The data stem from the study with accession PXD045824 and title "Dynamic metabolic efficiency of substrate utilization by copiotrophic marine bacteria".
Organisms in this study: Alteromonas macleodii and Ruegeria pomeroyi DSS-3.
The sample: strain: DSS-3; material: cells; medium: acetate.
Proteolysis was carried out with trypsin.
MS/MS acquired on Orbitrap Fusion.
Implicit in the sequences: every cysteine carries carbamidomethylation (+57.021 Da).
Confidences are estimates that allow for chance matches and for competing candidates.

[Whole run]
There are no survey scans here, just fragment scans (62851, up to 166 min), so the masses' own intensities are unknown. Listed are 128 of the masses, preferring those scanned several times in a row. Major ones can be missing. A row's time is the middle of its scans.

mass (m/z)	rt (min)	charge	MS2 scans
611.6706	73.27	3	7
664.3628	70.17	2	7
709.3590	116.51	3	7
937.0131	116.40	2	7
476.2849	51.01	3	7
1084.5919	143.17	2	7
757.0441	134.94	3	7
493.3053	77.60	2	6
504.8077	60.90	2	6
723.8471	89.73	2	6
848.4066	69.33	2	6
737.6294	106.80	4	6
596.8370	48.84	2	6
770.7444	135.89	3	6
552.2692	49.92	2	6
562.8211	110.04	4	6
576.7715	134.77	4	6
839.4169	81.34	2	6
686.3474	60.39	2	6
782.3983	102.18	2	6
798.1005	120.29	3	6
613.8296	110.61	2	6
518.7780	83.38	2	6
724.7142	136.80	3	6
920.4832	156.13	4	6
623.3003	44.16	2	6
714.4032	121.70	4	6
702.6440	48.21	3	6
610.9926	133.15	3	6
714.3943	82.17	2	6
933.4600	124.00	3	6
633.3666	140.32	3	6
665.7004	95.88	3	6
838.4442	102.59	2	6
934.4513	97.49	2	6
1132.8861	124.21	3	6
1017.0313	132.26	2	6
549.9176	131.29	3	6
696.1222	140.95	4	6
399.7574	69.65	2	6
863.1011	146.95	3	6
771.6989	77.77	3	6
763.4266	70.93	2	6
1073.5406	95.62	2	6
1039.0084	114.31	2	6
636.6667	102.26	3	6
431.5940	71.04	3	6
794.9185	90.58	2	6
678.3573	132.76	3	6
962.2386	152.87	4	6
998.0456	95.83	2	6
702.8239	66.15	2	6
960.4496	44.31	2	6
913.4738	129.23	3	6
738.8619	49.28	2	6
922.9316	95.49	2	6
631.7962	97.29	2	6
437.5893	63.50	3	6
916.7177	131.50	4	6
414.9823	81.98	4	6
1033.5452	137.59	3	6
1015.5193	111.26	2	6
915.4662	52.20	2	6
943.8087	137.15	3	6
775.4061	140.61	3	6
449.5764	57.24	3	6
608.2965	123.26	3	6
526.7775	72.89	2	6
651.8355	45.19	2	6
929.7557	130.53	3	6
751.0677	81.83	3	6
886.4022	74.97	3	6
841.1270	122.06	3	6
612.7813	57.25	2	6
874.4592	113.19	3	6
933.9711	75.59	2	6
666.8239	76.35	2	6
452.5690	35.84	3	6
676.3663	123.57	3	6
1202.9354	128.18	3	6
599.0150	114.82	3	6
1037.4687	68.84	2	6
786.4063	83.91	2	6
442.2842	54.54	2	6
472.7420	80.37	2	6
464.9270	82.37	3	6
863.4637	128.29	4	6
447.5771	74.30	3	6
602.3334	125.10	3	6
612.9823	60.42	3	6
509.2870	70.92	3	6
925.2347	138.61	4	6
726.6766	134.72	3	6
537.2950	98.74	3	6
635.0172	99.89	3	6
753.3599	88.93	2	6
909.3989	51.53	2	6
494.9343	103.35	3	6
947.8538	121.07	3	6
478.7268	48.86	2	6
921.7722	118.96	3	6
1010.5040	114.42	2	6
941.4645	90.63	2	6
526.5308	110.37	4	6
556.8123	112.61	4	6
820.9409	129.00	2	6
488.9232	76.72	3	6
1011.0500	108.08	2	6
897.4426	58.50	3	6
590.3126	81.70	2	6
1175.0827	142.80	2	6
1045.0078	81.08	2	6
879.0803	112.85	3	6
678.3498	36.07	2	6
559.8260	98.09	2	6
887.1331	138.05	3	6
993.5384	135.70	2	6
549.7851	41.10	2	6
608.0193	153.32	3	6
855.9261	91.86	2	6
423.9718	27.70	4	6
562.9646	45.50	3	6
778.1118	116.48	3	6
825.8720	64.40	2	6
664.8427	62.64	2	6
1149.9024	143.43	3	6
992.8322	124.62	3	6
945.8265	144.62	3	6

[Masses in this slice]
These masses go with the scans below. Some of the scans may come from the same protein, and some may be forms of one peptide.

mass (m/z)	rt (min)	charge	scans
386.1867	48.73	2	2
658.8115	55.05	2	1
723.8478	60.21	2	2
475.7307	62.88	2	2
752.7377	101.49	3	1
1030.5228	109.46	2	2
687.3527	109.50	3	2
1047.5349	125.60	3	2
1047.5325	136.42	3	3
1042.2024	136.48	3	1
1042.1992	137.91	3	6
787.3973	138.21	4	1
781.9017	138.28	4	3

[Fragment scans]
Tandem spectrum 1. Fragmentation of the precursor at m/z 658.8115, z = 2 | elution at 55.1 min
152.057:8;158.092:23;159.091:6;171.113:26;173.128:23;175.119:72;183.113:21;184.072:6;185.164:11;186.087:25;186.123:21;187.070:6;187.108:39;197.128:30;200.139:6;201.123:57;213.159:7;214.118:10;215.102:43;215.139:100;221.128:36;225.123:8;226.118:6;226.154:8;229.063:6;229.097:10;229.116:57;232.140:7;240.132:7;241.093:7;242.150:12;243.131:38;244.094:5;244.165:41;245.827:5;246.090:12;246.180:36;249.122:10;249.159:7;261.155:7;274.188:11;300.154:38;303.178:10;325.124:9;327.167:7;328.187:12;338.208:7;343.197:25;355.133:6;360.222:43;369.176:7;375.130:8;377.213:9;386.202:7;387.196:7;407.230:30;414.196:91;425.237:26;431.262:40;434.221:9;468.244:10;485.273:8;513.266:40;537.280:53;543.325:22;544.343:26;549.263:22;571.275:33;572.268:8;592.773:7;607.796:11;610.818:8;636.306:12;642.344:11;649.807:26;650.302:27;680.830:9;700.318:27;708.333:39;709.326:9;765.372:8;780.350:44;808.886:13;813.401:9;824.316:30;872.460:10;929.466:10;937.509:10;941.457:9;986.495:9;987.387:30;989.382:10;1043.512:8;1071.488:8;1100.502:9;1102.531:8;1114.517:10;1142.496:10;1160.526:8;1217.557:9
Peaks accounted for: -
Call: no reliable match

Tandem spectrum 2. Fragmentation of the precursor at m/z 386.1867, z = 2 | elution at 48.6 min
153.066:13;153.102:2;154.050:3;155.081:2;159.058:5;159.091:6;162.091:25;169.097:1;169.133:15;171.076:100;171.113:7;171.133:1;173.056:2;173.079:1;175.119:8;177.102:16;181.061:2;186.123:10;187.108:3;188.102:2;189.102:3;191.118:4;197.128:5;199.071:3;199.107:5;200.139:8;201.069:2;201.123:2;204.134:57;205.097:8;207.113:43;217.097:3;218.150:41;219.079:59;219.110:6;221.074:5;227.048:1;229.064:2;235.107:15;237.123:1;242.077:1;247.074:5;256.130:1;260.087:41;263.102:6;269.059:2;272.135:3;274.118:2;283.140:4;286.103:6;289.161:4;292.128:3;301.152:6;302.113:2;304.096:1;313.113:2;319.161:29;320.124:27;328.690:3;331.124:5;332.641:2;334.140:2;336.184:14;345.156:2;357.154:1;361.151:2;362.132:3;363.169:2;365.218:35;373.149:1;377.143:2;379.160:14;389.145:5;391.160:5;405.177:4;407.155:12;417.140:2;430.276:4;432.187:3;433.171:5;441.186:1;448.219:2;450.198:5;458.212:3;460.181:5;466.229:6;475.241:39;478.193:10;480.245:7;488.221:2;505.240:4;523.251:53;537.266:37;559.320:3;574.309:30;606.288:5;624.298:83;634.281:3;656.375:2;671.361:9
Peaks accounted for: 200.139 y2-H2O, 201.123 y2-NH3, 207.113 a2, 217.097 b2-H2O, 218.150 y2, 235.107 b2, 242.077 int SGD-H2O, 260.087 int SGD, 274.118 b3-H2O, 292.128 b3, 320.124 int GDF, 334.140 int DFA, 365.218 y3, 379.160 a4, 389.145 b4-H2O, 391.160 int GDFA, 407.155 b4, 480.245 y4, 537.266 y5, 606.288 y6-H2O, 624.298 y6
Call: FSGDFAK - confident
Probable co-eluting peptide: DMGFDGK (2+), giving 204.134 y2, 247.074 b2, 304.096 b3, 319.161 y3, 466.229 y4, 523.251 y5

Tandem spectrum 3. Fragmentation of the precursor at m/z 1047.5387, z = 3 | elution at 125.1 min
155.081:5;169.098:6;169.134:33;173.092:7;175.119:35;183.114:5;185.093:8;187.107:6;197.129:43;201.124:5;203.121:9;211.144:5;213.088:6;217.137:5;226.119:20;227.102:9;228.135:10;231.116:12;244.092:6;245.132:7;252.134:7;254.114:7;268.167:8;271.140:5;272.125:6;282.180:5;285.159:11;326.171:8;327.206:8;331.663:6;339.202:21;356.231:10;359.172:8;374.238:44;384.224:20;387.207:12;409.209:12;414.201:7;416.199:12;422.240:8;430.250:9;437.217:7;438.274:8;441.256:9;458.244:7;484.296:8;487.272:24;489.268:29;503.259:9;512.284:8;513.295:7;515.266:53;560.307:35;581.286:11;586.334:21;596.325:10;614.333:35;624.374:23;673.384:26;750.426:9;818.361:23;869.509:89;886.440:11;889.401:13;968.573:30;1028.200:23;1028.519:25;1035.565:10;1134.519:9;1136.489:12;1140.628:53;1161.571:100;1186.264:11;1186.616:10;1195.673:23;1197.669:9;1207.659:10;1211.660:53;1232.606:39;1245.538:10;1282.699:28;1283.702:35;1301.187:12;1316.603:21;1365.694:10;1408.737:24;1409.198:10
Peaks accounted for: 203.121 a2, 228.135 int VAG, 231.116 b2, 244.092 int AGD, 271.140 int AQA, 272.125 int GDV, 339.202 int PQL, 356.231 y4-H2O, 359.172 b4, 374.238 y4, 430.250 a5, 438.274 int VPQL, 458.244 b5, 487.272 a6, 489.268 y5, 515.266 b6, 560.307 y6, 586.334 a7, 596.325 b7-H2O, 614.333 b7, 624.374 int PQLTAI, 673.384 y7, 869.509 y9, 968.573 y10, 1035.565 b11-H2O, 1140.628 y12, 1211.660 y13, 1282.699 y14, 1283.702 y14 13C
Call: MVAGVGVPQLTAIM(ox)DCAQAAGDVPVIADGGIK - fairly confident

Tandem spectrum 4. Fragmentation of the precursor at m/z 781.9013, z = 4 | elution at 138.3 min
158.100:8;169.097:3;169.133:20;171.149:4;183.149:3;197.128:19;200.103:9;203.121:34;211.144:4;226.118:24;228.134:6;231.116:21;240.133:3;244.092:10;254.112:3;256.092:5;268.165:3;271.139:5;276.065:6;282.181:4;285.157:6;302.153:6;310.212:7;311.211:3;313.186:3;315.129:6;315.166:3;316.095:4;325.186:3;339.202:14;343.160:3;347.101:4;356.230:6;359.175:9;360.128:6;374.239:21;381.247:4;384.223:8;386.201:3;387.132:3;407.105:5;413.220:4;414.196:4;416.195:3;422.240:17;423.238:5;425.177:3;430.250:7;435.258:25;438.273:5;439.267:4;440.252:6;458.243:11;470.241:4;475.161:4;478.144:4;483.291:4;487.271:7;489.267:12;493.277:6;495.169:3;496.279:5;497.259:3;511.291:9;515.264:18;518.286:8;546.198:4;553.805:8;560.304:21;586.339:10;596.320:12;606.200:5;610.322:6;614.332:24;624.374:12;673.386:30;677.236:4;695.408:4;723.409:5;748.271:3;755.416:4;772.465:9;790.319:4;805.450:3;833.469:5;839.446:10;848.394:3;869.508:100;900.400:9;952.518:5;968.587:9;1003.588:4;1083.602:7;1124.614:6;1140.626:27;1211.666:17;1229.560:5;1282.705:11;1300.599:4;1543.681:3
Compared with scan 3, the neutral mass is about 16.02 Da lighter. Recurring here: that scan's y4, y5, y6, y7, y9, y12, y13 and y14.
Peaks accounted for: 169.133 int VP-CO, 197.128 int VP, 200.103 int AQ, 203.121 a2, 226.118 int PQ, 228.134 int VAG, 231.116 b2, 244.092 int AGD, 271.139 int AQA, 276.065 int DC, 285.157 int AGVG, 302.153 b3, 310.212 int PVI, 313.186 int GVGV, 315.129 int AAGD, 325.186 int VPQ, 339.202 int PQL, 343.160 int AGDV, 347.101 int DCA, 356.230 y4-H2O, 359.175 b4, 374.239 y4, 381.247 int PVIA, 407.105 int MDC, 430.250 a5, 435.258 y9++, 438.273 int VPQL, 440.252 int PQLT, 458.243 b5, 475.161 int DCAQ, 478.144 int MDCA, 487.271 a6, 489.267 y5, 496.279 int PVIAD, 511.291 int PQLTA, 515.264 b6, 560.304 y6, 586.339 a7, 596.320 b7-H2O, 614.332 b7, 624.374 int PQLTAI, 673.386 y7, 839.446 b9, 869.508 y9, 1083.602 y11, 1124.614 b12, 1140.626 y12, 1211.666 y13, 1282.705 y14
Call: MVAGVGVPQLTAIMDCAQAAGDVPVIADGGIK - confident

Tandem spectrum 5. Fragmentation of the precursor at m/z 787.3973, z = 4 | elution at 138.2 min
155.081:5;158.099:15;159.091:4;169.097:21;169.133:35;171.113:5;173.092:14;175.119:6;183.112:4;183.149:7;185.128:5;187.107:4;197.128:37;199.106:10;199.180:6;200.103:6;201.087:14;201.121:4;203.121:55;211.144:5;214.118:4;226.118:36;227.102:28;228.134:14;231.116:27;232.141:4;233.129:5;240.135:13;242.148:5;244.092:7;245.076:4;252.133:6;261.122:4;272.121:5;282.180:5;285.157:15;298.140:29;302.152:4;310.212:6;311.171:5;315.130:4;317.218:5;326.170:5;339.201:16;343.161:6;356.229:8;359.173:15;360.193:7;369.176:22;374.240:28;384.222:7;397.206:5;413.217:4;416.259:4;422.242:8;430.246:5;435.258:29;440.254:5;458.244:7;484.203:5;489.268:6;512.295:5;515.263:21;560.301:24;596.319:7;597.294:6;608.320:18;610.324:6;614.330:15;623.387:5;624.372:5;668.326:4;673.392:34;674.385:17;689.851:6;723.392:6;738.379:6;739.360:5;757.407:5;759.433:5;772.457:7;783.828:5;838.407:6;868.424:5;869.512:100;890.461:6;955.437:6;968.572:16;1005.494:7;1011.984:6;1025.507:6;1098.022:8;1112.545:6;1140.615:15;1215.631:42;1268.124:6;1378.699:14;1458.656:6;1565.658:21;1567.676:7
Compared with scan 4, the neutral mass is about 21.98 Da heavier. The peaks in common include that scan's b7, y4, y5, y6, y7, y9, y9++ and y12.
Peaks accounted for: 200.103 int AAG, 203.121 a2, 214.118 int GVG, 228.134 int VAG, 231.116 b2, 244.092 int AGD, 272.121 int GDV, 285.157 int AGVG, 302.152 b3, 310.212 int PVI, 315.130 int AAGD, 317.218 y3, 339.201 int PQL, 343.161 int AGDV, 356.229 y4-H2O, 359.173 b4, 369.176 int GDVP, 374.240 y4, 430.246 a5, 435.258 y9++, 458.244 b5, 489.268 y5, 515.263 b6, 560.301 y6, 596.319 b7-H2O, 614.330 b7, 624.372 int PQLTAI, 673.392 y7, 772.457 y8, 869.512 y9, 955.437 y19++, 968.572 y10, 1011.984 y20++, 1098.022 y22++, 1140.615 y12
Call: MVAGVGVPQLTAIMDCAQAAGDVPVIADGGIK + a sodium ion in place of a proton (+21.982 Da) (site open) - fairly confident

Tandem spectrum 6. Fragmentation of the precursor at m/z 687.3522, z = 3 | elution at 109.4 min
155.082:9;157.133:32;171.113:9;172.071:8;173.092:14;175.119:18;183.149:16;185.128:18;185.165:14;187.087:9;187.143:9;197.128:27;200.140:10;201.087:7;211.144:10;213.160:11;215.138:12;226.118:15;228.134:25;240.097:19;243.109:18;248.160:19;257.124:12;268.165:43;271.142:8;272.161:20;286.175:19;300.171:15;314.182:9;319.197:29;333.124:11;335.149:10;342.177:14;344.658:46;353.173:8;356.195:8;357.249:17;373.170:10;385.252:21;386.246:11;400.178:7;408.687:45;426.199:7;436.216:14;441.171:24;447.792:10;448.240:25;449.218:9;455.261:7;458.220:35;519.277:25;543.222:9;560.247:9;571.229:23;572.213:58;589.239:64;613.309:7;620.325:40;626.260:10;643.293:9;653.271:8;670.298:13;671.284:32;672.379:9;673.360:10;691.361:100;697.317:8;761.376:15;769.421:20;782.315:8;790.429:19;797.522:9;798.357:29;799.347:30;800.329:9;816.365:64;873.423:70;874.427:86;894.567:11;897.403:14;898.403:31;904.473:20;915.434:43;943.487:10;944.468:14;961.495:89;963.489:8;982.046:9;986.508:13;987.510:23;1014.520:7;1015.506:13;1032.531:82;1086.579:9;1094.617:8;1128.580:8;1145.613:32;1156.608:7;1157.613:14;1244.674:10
Peaks accounted for: 155.082 int AT-H2O, 157.133 int IA-CO, 171.113 int VA, 172.071 int GN, 173.092 int AT, 185.128 int IA, 185.165 int VI-CO, 200.140 int VQ-CO, 201.087 int AE, 213.160 int VI, 228.134 int VQ, 240.097 b2-NH3, 243.109 int AGN, 248.160 y2, 257.124 b2, 271.142 int GNV, 272.161 int VAT, 319.197 y3, 333.124 int SNM, 342.177 int AGNV, 356.195 int IAGN, 373.170 int ATAE, 441.171 b4-NH3, 448.240 y4, 519.277 y5, 571.229 b5-H2O, 572.213 b5-NH3, 589.239 b5, 620.325 y6, 670.298 b6-H2O, 671.284 b6-NH3, 691.361 y7, 790.429 y8, 798.357 b7-H2O, 799.347 b7-NH3, 816.365 b7, 898.403 b8-NH3, 904.473 y9, 915.434 b8, 943.487 y10-H2O, 944.468 y10-NH3, 961.495 y10, 1014.520 y11-H2O, 1015.506 y11-NH3, 1032.531 y11, 1128.580 y12-NH3, 1145.613 y12, 1244.674 y13
Call: QQSNMVQVIAGNVATAEATK - confident
Probable co-eluting peptide: ITAVIPYFGYAR (2+), giving 175.119 y1, 215.138 b2, 286.175 b3, 613.309 y5, 873.423 y7, 986.508 y8, 1156.608 y10

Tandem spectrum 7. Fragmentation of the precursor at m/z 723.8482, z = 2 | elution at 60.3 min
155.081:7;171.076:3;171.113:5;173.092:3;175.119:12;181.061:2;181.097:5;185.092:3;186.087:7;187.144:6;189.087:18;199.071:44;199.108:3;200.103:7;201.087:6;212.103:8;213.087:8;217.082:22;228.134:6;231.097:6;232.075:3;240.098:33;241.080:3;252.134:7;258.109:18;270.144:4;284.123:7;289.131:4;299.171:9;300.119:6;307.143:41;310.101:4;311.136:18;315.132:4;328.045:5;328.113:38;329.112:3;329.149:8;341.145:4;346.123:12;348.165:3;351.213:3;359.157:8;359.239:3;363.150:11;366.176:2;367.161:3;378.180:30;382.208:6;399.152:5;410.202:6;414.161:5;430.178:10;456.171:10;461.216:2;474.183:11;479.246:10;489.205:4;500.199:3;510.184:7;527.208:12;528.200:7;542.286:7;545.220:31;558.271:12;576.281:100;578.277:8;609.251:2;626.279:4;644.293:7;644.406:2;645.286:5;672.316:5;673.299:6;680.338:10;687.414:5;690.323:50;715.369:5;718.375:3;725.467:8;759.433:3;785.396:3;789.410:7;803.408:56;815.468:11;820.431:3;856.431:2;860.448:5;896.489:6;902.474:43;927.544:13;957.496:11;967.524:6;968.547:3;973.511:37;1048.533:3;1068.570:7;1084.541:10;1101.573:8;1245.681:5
Peaks accounted for: 155.081 int TA-H2O, 171.113 int AV, 173.092 int TA, 181.097 int PT-H2O, 189.087 a2, 199.071 b2-H2O, 199.108 int PT, 200.103 int QA, 212.103 int NP, 213.087 int TE-H2O, 217.082 b2, 228.134 int LN, 231.097 int TE, 232.075 int AC, 240.098 int EQ-H2O, 252.134 int PTA-H2O, 258.109 int EQ, 270.144 int PTA, 289.131 y2-H2O, 299.171 int QAV, 307.143 y2, 328.113 b3-H2O, 341.145 int TEQ-H2O, 346.123 b3, 359.157 int TEQ, 378.180 y3, 430.178 int PTAC, 456.171 b4-H2O, 461.216 y4-H2O, 474.183 b4, 527.208 b5-H2O, 542.286 y10-H2O++, 545.220 b5, 558.271 y5-H2O, 576.281 y5, 626.279 b6-H2O, 644.293 b6, 672.316 y6-H2O, 673.299 y6-NH3, 690.323 y6, 785.396 y7-H2O, 803.408 y7, 902.474 y8, 973.511 y9, 1084.541 y10-NH3, 1101.573 y10
Call: DTEQAVLNPTACK - confident

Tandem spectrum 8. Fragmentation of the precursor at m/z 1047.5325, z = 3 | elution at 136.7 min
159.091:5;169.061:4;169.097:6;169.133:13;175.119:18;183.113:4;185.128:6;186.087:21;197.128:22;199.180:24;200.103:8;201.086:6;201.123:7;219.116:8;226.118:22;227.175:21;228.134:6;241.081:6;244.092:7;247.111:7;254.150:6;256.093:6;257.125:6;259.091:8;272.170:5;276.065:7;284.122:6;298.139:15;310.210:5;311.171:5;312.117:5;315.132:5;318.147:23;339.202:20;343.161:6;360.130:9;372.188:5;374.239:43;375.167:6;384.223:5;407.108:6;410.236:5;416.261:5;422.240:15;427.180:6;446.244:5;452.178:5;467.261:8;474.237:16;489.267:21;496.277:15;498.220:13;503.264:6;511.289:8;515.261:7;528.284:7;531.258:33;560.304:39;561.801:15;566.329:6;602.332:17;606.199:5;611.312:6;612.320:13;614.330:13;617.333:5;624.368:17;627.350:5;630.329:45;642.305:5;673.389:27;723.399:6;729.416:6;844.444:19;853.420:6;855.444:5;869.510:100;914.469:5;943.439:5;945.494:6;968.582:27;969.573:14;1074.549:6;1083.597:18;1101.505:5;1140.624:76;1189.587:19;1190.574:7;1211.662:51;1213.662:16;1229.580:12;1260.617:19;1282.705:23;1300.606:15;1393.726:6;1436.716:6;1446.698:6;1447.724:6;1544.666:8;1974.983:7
Same precursor as scan 3, but 12 min later. A modification may sit on another residue here, which would move the fragments between the two sites. Recurring here: that scan's y4, y5, y6, y7, y9, y10, y13 and y14.
Peaks accounted for: 169.133 int VP-CO, 183.113 b2-CH4SO, 185.128 int AI, 197.128 int VP, 200.103 int AQ, 219.116 a2, 226.118 int PQ, 228.134 int VAG, 244.092 int AGD, 247.111 b2, 254.150 b3-CH4SO, 276.065 int DC, 310.210 int PVI, 311.171 b4-CH4SO, 315.132 int AAGD, 318.147 b3, 339.202 int PQL, 343.161 int AGDV, 374.239 y4, 375.167 b4, 407.108 int MDC, 446.244 a5, 467.261 b6-CH4SO, 474.237 b5, 489.267 y5, 496.277 int PVIAD, 503.264 a6, 511.289 int PQLTA, 531.258 b6, 560.304 y6, 561.801 y12-H2O++, 566.329 b7-CH4SO, 602.332 a7, 612.320 b7-H2O, 624.368 int PQLTAI, 630.329 b7, 673.389 y7, 855.444 b9, 869.510 y9, 968.582 y10, 1083.597 y11, 1140.624 b12, 1211.662 y13, 1282.705 y14, 1393.726 y15-NH3, 1447.724 y30++
Call: M(ox)VAGVGVPQLTAIMDCAQAAGDVPVIADGGIK - confident

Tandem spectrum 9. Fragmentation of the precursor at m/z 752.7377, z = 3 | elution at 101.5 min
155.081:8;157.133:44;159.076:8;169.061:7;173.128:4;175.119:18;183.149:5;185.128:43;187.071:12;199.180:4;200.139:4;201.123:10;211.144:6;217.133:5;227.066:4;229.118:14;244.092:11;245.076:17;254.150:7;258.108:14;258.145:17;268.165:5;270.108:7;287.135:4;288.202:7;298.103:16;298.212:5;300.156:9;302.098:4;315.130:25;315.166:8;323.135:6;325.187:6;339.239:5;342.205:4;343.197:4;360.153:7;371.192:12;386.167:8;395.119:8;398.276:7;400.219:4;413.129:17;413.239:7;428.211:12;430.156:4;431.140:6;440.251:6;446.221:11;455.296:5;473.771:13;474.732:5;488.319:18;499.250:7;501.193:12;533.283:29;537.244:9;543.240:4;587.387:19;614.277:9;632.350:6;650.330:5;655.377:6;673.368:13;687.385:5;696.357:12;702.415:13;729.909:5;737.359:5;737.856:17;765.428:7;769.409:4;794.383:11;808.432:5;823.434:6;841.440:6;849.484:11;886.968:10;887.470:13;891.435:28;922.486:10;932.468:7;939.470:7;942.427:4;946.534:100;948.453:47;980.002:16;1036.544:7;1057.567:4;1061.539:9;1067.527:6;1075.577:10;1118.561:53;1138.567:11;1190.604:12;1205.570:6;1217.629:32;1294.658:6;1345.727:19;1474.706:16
Peaks accounted for: 157.133 a2, 175.119 y1, 185.128 b2, 244.092 int DAG, 258.108 int ADA, 258.145 int GSI, 268.165 int IGP, 298.212 b3, 300.156 int IDA, 315.130 int DAGA, 325.187 int GIGP, 342.205 int LID, 371.192 int ADAI, 398.276 int IKVG, 413.239 b4, 446.221 y8++, 474.732 y9++, 537.244 y4, 650.330 y5, 673.368 y13++, 729.909 y14++, 737.359 y6, 765.428 y15++, 794.383 y7, 886.968 y18++, 887.470 y18++ 13C, 891.435 y8, 922.486 y19++, 948.453 y9, 980.002 y20++, 1036.544 y21++, 1061.539 y10, 1118.561 y11, 1217.629 y12, 1345.727 y13
Call: ALIDAGADAIKVGIGPGSICTTR - confident
Probable co-eluting peptide: EGEDEPFDVSIIR (2+), giving 187.071 b2, 288.202 y2, 431.140 b4, 488.319 y4, 587.387 y5, 702.415 y6, 849.484 y7, 946.534 y8, 1075.577 y9, 1190.604 y10

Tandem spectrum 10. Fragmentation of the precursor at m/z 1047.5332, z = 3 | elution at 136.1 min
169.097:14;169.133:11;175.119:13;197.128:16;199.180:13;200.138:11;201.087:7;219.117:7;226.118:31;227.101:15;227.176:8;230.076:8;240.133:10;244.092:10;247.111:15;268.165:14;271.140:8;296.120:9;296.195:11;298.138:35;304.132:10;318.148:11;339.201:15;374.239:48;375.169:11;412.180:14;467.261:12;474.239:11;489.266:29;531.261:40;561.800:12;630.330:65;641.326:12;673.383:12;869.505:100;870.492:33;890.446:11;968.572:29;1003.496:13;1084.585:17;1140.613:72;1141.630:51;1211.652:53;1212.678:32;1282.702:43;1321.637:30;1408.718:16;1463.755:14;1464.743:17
Same precursor as scan 8. The peaks in common include that scan's b12, y4, y5, y7, y9, y10, y13 and y14.
Peaks accounted for: 169.133 int VP-CO, 197.128 int VP, 219.117 a2, 226.118 int PQ, 230.076 int DGG, 244.092 int AGD, 247.111 b2, 271.140 int AQA, 296.195 int VPV, 318.148 b3, 339.201 int PQL, 374.239 y4, 375.169 b4, 467.261 b6-CH4SO, 474.239 b5, 489.266 y5, 531.261 b6, 561.800 y12-H2O++, 630.330 b7, 673.383 y7, 869.505 y9, 968.572 y10, 1140.613 b12, 1211.652 y13, 1282.702 y14, 1464.743 y16-NH3
Call: M(ox)VAGVGVPQLTAIMDCAQAAGDVPVIADGGIK - fairly confident

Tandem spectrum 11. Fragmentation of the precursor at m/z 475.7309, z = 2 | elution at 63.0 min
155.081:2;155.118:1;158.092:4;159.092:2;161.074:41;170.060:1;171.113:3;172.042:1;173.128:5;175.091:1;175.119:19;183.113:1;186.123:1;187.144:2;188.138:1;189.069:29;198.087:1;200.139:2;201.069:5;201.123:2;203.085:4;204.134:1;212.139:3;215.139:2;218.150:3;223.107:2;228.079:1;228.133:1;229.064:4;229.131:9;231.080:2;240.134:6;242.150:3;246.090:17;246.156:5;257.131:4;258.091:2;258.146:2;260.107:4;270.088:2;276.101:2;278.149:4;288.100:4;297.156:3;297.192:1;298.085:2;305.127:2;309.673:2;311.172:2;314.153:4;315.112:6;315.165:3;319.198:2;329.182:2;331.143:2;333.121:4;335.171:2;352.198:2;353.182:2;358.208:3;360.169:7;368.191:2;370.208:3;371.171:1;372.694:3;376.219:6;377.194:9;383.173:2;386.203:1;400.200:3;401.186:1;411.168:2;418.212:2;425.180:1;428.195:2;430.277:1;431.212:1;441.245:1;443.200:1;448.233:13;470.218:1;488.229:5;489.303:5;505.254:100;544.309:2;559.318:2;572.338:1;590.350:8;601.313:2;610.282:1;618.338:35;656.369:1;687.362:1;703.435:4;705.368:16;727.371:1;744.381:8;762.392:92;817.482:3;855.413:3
Peaks accounted for: 158.092 y1-NH3, 161.074 a2, 171.113 int LG, 173.128 int SL-CO, 175.091 int AM-CO, 175.119 y1, 183.113 int SL-H2O, 189.069 b2, 201.123 int SL, 203.085 int AM, 228.079 b3-H2O, 229.131 y2-NH3, 240.134 int GSL-H2O, 242.150 int LGA, 246.090 b3, 246.156 y2, 258.091 int MGS-H2O, 258.146 int GSL, 260.107 int GAM, 276.101 int MGS, 305.127 a4, 309.673 y6++, 315.112 b4-H2O, 315.165 int GSLG, 329.182 int SLGA, 331.143 int GAMA, 333.121 b4, 360.169 y3-NH3, 372.694 y8-H2O++, 377.194 y3, 428.195 b5-H2O, 431.212 y4-NH3, 448.233 y4, 488.229 y5-NH3, 505.254 y5, 601.313 y6-NH3, 618.338 y6, 687.362 y7-H2O, 705.368 y7, 744.381 y8-H2O, 762.392 y8
Call: GMGSLGAMAR - confident
Probable co-eluting peptide: MNITIGTAK (2+), giving 218.150 y2, 319.198 y3, 376.219 y4, 489.303 y5, 590.350 y6, 703.435 y7, 817.482 y8

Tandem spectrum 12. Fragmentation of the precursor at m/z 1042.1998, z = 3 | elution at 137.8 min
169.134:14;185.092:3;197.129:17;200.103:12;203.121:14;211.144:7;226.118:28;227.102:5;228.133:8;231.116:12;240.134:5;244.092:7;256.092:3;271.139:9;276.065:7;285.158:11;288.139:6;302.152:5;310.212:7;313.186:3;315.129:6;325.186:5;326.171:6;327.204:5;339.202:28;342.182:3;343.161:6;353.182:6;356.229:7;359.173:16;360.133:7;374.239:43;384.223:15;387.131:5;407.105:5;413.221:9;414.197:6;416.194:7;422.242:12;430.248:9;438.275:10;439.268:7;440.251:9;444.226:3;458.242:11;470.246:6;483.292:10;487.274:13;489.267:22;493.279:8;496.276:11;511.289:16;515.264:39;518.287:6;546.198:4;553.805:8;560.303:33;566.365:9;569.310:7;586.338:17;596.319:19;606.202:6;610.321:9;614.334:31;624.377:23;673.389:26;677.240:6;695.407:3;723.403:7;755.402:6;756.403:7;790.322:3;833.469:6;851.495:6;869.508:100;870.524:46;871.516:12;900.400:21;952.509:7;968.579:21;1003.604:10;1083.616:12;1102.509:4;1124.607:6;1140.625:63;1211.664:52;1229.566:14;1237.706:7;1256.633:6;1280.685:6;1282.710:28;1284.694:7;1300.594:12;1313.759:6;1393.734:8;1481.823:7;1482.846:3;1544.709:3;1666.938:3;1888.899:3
The same neutral mass as scan 4, in a different charge state and at about the same time. The peaks in common include that scan's y5, y6, y7, y9, y11, y12, y13 and y14.
Peaks accounted for: 169.134 int VP-CO, 197.129 int VP, 200.103 int AQ, 203.121 a2, 226.118 int PQ, 228.133 int VAG, 231.116 b2, 244.092 int AGD, 271.139 int AQA, 276.065 int DC, 285.158 int AGVG, 302.152 b3, 310.212 int PVI, 313.186 int GVGV, 315.129 int AAGD, 325.186 int VPQ, 327.204 int VAGV, 339.202 int PQL, 343.161 int AGDV, 356.229 y4-H2O, 359.173 b4, 360.133 int CAQ, 374.239 y4, 407.105 int MDC, 430.248 a5, 440.251 int PQLT, 458.242 b5, 489.267 y5, 496.276 int PVIAD, 511.289 int PQLTA, 515.264 b6, 560.303 y6, 586.338 a7, 596.319 b7-H2O, 614.334 b7, 673.389 y7, 851.495 y9-H2O, 869.508 y9, 968.579 y10, 1083.616 y11, 1124.607 b12, 1140.625 y12, 1211.664 y13, 1237.706 b13, 1282.710 y14, 1393.734 y15-NH3
Call: MVAGVGVPQLTAIMDCAQAAGDVPVIADGGIK - confident

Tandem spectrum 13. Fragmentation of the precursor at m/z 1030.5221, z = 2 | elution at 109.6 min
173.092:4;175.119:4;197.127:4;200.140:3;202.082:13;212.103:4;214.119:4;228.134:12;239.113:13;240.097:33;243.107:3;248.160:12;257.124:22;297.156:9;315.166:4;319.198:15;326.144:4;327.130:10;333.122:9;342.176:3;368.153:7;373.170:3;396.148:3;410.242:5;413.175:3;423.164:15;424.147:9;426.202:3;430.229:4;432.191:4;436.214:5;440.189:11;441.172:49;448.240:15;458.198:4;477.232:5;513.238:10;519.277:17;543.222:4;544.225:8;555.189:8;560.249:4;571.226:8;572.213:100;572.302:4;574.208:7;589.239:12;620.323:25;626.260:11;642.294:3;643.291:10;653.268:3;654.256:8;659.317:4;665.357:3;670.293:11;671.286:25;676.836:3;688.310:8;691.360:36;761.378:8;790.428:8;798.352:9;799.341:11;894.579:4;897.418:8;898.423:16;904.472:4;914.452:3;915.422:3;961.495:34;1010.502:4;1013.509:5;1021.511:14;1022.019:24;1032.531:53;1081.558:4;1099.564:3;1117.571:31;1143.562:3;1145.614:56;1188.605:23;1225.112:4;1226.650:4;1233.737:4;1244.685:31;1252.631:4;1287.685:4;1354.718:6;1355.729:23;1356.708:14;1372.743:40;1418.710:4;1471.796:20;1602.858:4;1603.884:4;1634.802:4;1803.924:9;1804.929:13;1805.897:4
The same neutral mass as scan 6, in a different charge state and at about the same time. Recurring here: scan 6's y6, y7, y8, y9, y10, y11, y12 and y13.
Peaks accounted for: 173.092 int AT, 200.140 int VQ-CO, 202.082 int SN, 228.134 int VQ, 239.113 b2-H2O, 240.097 b2-NH3, 243.107 int AGN, 248.160 y2, 257.124 b2, 319.198 y3, 326.144 b3-H2O, 327.130 b3-NH3, 333.122 int SNM, 342.176 int AGNV, 373.170 int ATAE, 430.229 y4-H2O, 432.191 int SNMV, 440.189 b4-H2O, 441.172 b4-NH3, 448.240 y4, 458.198 b4, 519.277 y5, 571.226 b5-H2O, 572.213 b5-NH3, 589.239 b5, 620.323 y6, 670.293 b6-H2O, 671.286 b6-NH3, 688.310 b6, 691.360 y7, 790.428 y8, 798.352 b7-H2O, 799.341 b7-NH3, 897.418 b8-H2O, 904.472 y9, 961.495 y10, 1010.502 b9-H2O, 1021.511 prec-H2O++, 1022.019 prec-NH3++, 1032.531 y11, 1099.564 b10, 1145.614 y12, 1244.685 y13, 1354.718 y14-H2O, 1355.729 y14-NH3, 1372.743 y14, 1471.796 y15, 1602.858 y16, 1803.924 y18, 1804.929 y18 13C
Call: QQSNMVQVIAGNVATAEATK - confident
Probable co-eluting peptide: GGVTLSEMVAPESLTLSGEGK (2+), giving 214.119 b3, 315.166 b4, 477.232 y5, 1117.571 y11, 1188.605 y12, 1287.685 y13, 1418.710 y14, 1634.802 y16

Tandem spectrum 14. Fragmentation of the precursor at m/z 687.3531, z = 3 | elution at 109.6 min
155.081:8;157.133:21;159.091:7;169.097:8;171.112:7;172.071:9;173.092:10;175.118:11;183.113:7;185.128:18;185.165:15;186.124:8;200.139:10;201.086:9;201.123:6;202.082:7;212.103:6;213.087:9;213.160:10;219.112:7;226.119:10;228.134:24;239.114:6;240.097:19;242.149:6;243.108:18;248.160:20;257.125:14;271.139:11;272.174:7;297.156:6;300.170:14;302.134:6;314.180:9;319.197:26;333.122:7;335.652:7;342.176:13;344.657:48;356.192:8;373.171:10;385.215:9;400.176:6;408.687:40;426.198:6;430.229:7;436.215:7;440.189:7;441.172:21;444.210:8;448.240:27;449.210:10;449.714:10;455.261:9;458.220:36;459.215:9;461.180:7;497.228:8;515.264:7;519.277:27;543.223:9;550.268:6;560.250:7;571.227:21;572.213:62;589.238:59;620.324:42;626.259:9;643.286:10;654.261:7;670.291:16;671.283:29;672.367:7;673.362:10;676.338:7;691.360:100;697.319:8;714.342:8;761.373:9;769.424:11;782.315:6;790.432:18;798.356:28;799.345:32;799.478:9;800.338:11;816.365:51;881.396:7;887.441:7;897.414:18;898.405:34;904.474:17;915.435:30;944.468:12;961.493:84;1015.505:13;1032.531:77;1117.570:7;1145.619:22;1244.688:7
Same precursor as scan 6 and at about the same time. Shared peaks include that scan's y6, y7, y8, y9, y10, y11, y12 and y13.
Peaks accounted for: 155.081 int AT-H2O, 157.133 int IA-CO, 171.112 int VA, 172.071 int GN, 173.092 int AT, 185.128 int IA, 185.165 int VI-CO, 200.139 int VQ-CO, 201.086 int AE, 202.082 int SN, 213.160 int VI, 228.134 int VQ, 239.114 b2-H2O, 240.097 b2-NH3, 242.149 int IAG, 243.108 int AGN, 248.160 y2, 257.125 b2, 271.139 int GNV, 302.134 int TAE, 319.197 y3, 333.122 int SNM, 342.176 int AGNV, 356.192 int IAGN, 373.171 int ATAE, 430.229 y4-H2O, 440.189 b4-H2O, 441.172 b4-NH3, 448.240 y4, 461.180 int QSNM, 519.277 y5, 571.227 b5-H2O, 572.213 b5-NH3, 589.238 b5, 620.324 y6, 670.291 b6-H2O, 671.283 b6-NH3, 691.360 y7, 790.432 y8, 798.356 b7-H2O, 799.345 b7-NH3, 816.365 b7, 887.441 y9-NH3, 898.405 b8-NH3, 904.474 y9, 915.435 b8, 944.468 y10-NH3, 961.493 y10, 1015.505 y11-NH3, 1032.531 y11, 1145.619 y12, 1244.688 y13
Call: QQSNMVQVIAGNVATAEATK - confident

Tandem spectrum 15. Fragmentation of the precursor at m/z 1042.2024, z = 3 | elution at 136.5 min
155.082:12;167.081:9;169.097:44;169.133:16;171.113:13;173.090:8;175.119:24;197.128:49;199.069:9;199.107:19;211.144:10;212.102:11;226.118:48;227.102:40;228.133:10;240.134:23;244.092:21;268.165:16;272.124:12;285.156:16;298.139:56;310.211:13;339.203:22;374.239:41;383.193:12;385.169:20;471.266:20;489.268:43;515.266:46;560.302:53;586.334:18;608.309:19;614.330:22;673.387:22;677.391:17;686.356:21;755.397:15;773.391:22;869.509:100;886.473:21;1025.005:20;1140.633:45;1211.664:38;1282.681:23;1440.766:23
Same precursor as scan 12. The peaks in common include scan 12's b7, y4, y5, y6, y7, y9, y12 and y13.
Peaks accounted for: 228.133 int VAG, 244.092 int AGD, 272.124 int GDV, 285.156 int AGVG, 310.211 int PVI, 339.203 int PQL, 374.239 y4, 489.268 y5, 515.266 b6, 560.302 y6, 586.334 a7, 614.330 b7, 673.387 y7, 869.509 y9, 1140.633 y12, 1211.664 y13, 1282.681 y14
Call: MVAGVGVPQLTAIMDCAQAAGDVPVIADGGIK - fairly confident

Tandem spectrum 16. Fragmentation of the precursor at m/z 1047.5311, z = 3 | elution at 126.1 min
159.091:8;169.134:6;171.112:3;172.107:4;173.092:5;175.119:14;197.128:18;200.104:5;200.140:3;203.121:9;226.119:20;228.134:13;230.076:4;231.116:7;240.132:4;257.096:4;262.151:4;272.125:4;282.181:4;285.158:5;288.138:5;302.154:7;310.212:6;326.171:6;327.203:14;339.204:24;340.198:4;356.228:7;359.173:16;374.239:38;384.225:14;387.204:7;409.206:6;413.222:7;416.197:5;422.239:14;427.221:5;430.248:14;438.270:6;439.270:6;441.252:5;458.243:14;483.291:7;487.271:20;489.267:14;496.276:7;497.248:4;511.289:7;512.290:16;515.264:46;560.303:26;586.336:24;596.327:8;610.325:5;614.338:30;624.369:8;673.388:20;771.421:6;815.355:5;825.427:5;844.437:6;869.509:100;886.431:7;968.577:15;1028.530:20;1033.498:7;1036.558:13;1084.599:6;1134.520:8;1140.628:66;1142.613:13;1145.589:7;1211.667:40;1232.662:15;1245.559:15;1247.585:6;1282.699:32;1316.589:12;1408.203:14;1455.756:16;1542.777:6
The same precursor as scan 8, but 11 min earlier. A modification may sit on another residue here, which would move the fragments between the two sites. Recurring here: that scan's y4, y5, y6, y7, y9, y10, y13 and y14.
Peaks accounted for: 169.134 int VP-CO, 171.112 int VA, 172.107 int AQ-CO, 173.092 int TA, 197.128 int VP, 200.104 int AQ, 203.121 a2, 226.119 int PQ, 228.134 int VAG, 230.076 int DGG, 231.116 b2, 272.125 int GDV, 285.158 int AGVG, 302.154 b3, 310.212 int PVI, 327.203 int VAGV, 339.204 int PQL, 356.228 y4-H2O, 359.173 b4, 374.239 y4, 430.248 a5, 438.270 int VPQL, 458.243 b5, 487.271 a6, 489.267 y5, 496.276 int PVIAD, 511.289 int PQLTA, 515.264 b6, 560.303 y6, 586.336 a7, 596.327 b7-H2O, 614.338 b7, 624.369 int PQLTAI, 673.388 y7, 869.509 y9, 968.577 y10, 1036.558 b11-NH3, 1140.628 y12, 1211.667 y13, 1282.699 y14
Call: MVAGVGVPQLTAIM(ox)DCAQAAGDVPVIADGGIK - fairly confident

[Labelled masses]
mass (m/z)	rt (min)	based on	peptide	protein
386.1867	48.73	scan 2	FSGDFAK	guaB
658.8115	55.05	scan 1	no label	-
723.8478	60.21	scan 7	DTEQAVLNPTACK	guaB
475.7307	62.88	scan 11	GMGSLGAMAR	guaB
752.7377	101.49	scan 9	ALIDAGADAIKVGIGPGSICTTR	guaB
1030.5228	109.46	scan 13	QQSNMVQVIAGNVATAEATK	guaB
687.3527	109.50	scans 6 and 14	QQSNMVQVIAGNVATAEATK	guaB
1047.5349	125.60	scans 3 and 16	MVAGVGVPQLTAIM(ox)DCAQAAGDVPVIADGGIK	guaB
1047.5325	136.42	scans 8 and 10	M(ox)VAGVGVPQLTAIMDCAQAAGDVPVIADGGIK	guaB
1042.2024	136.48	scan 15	MVAGVGVPQLTAIMDCAQAAGDVPVIADGGIK	guaB
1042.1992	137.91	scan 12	MVAGVGVPQLTAIMDCAQAAGDVPVIADGGIK	guaB
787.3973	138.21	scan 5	MVAGVGVPQLTAIMDCAQAAGDVPVIADGGIK + a sodium ion in place of a proton (+21.982 Da) (site open)	guaB
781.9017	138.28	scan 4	MVAGVGVPQLTAIMDCAQAAGDVPVIADGGIK	guaB

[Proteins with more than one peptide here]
- Scans 2, 3, 4, 5, 6, 7, 8, 9, 10, 11, 12, 13, 14, 15 and 16: 6 peptides of Inosine-5'-monophosphate dehydrogenase (guaB, Q5LRT5). These scans cover residues 197-209, 263-344 and 382-391 of its 482 residues.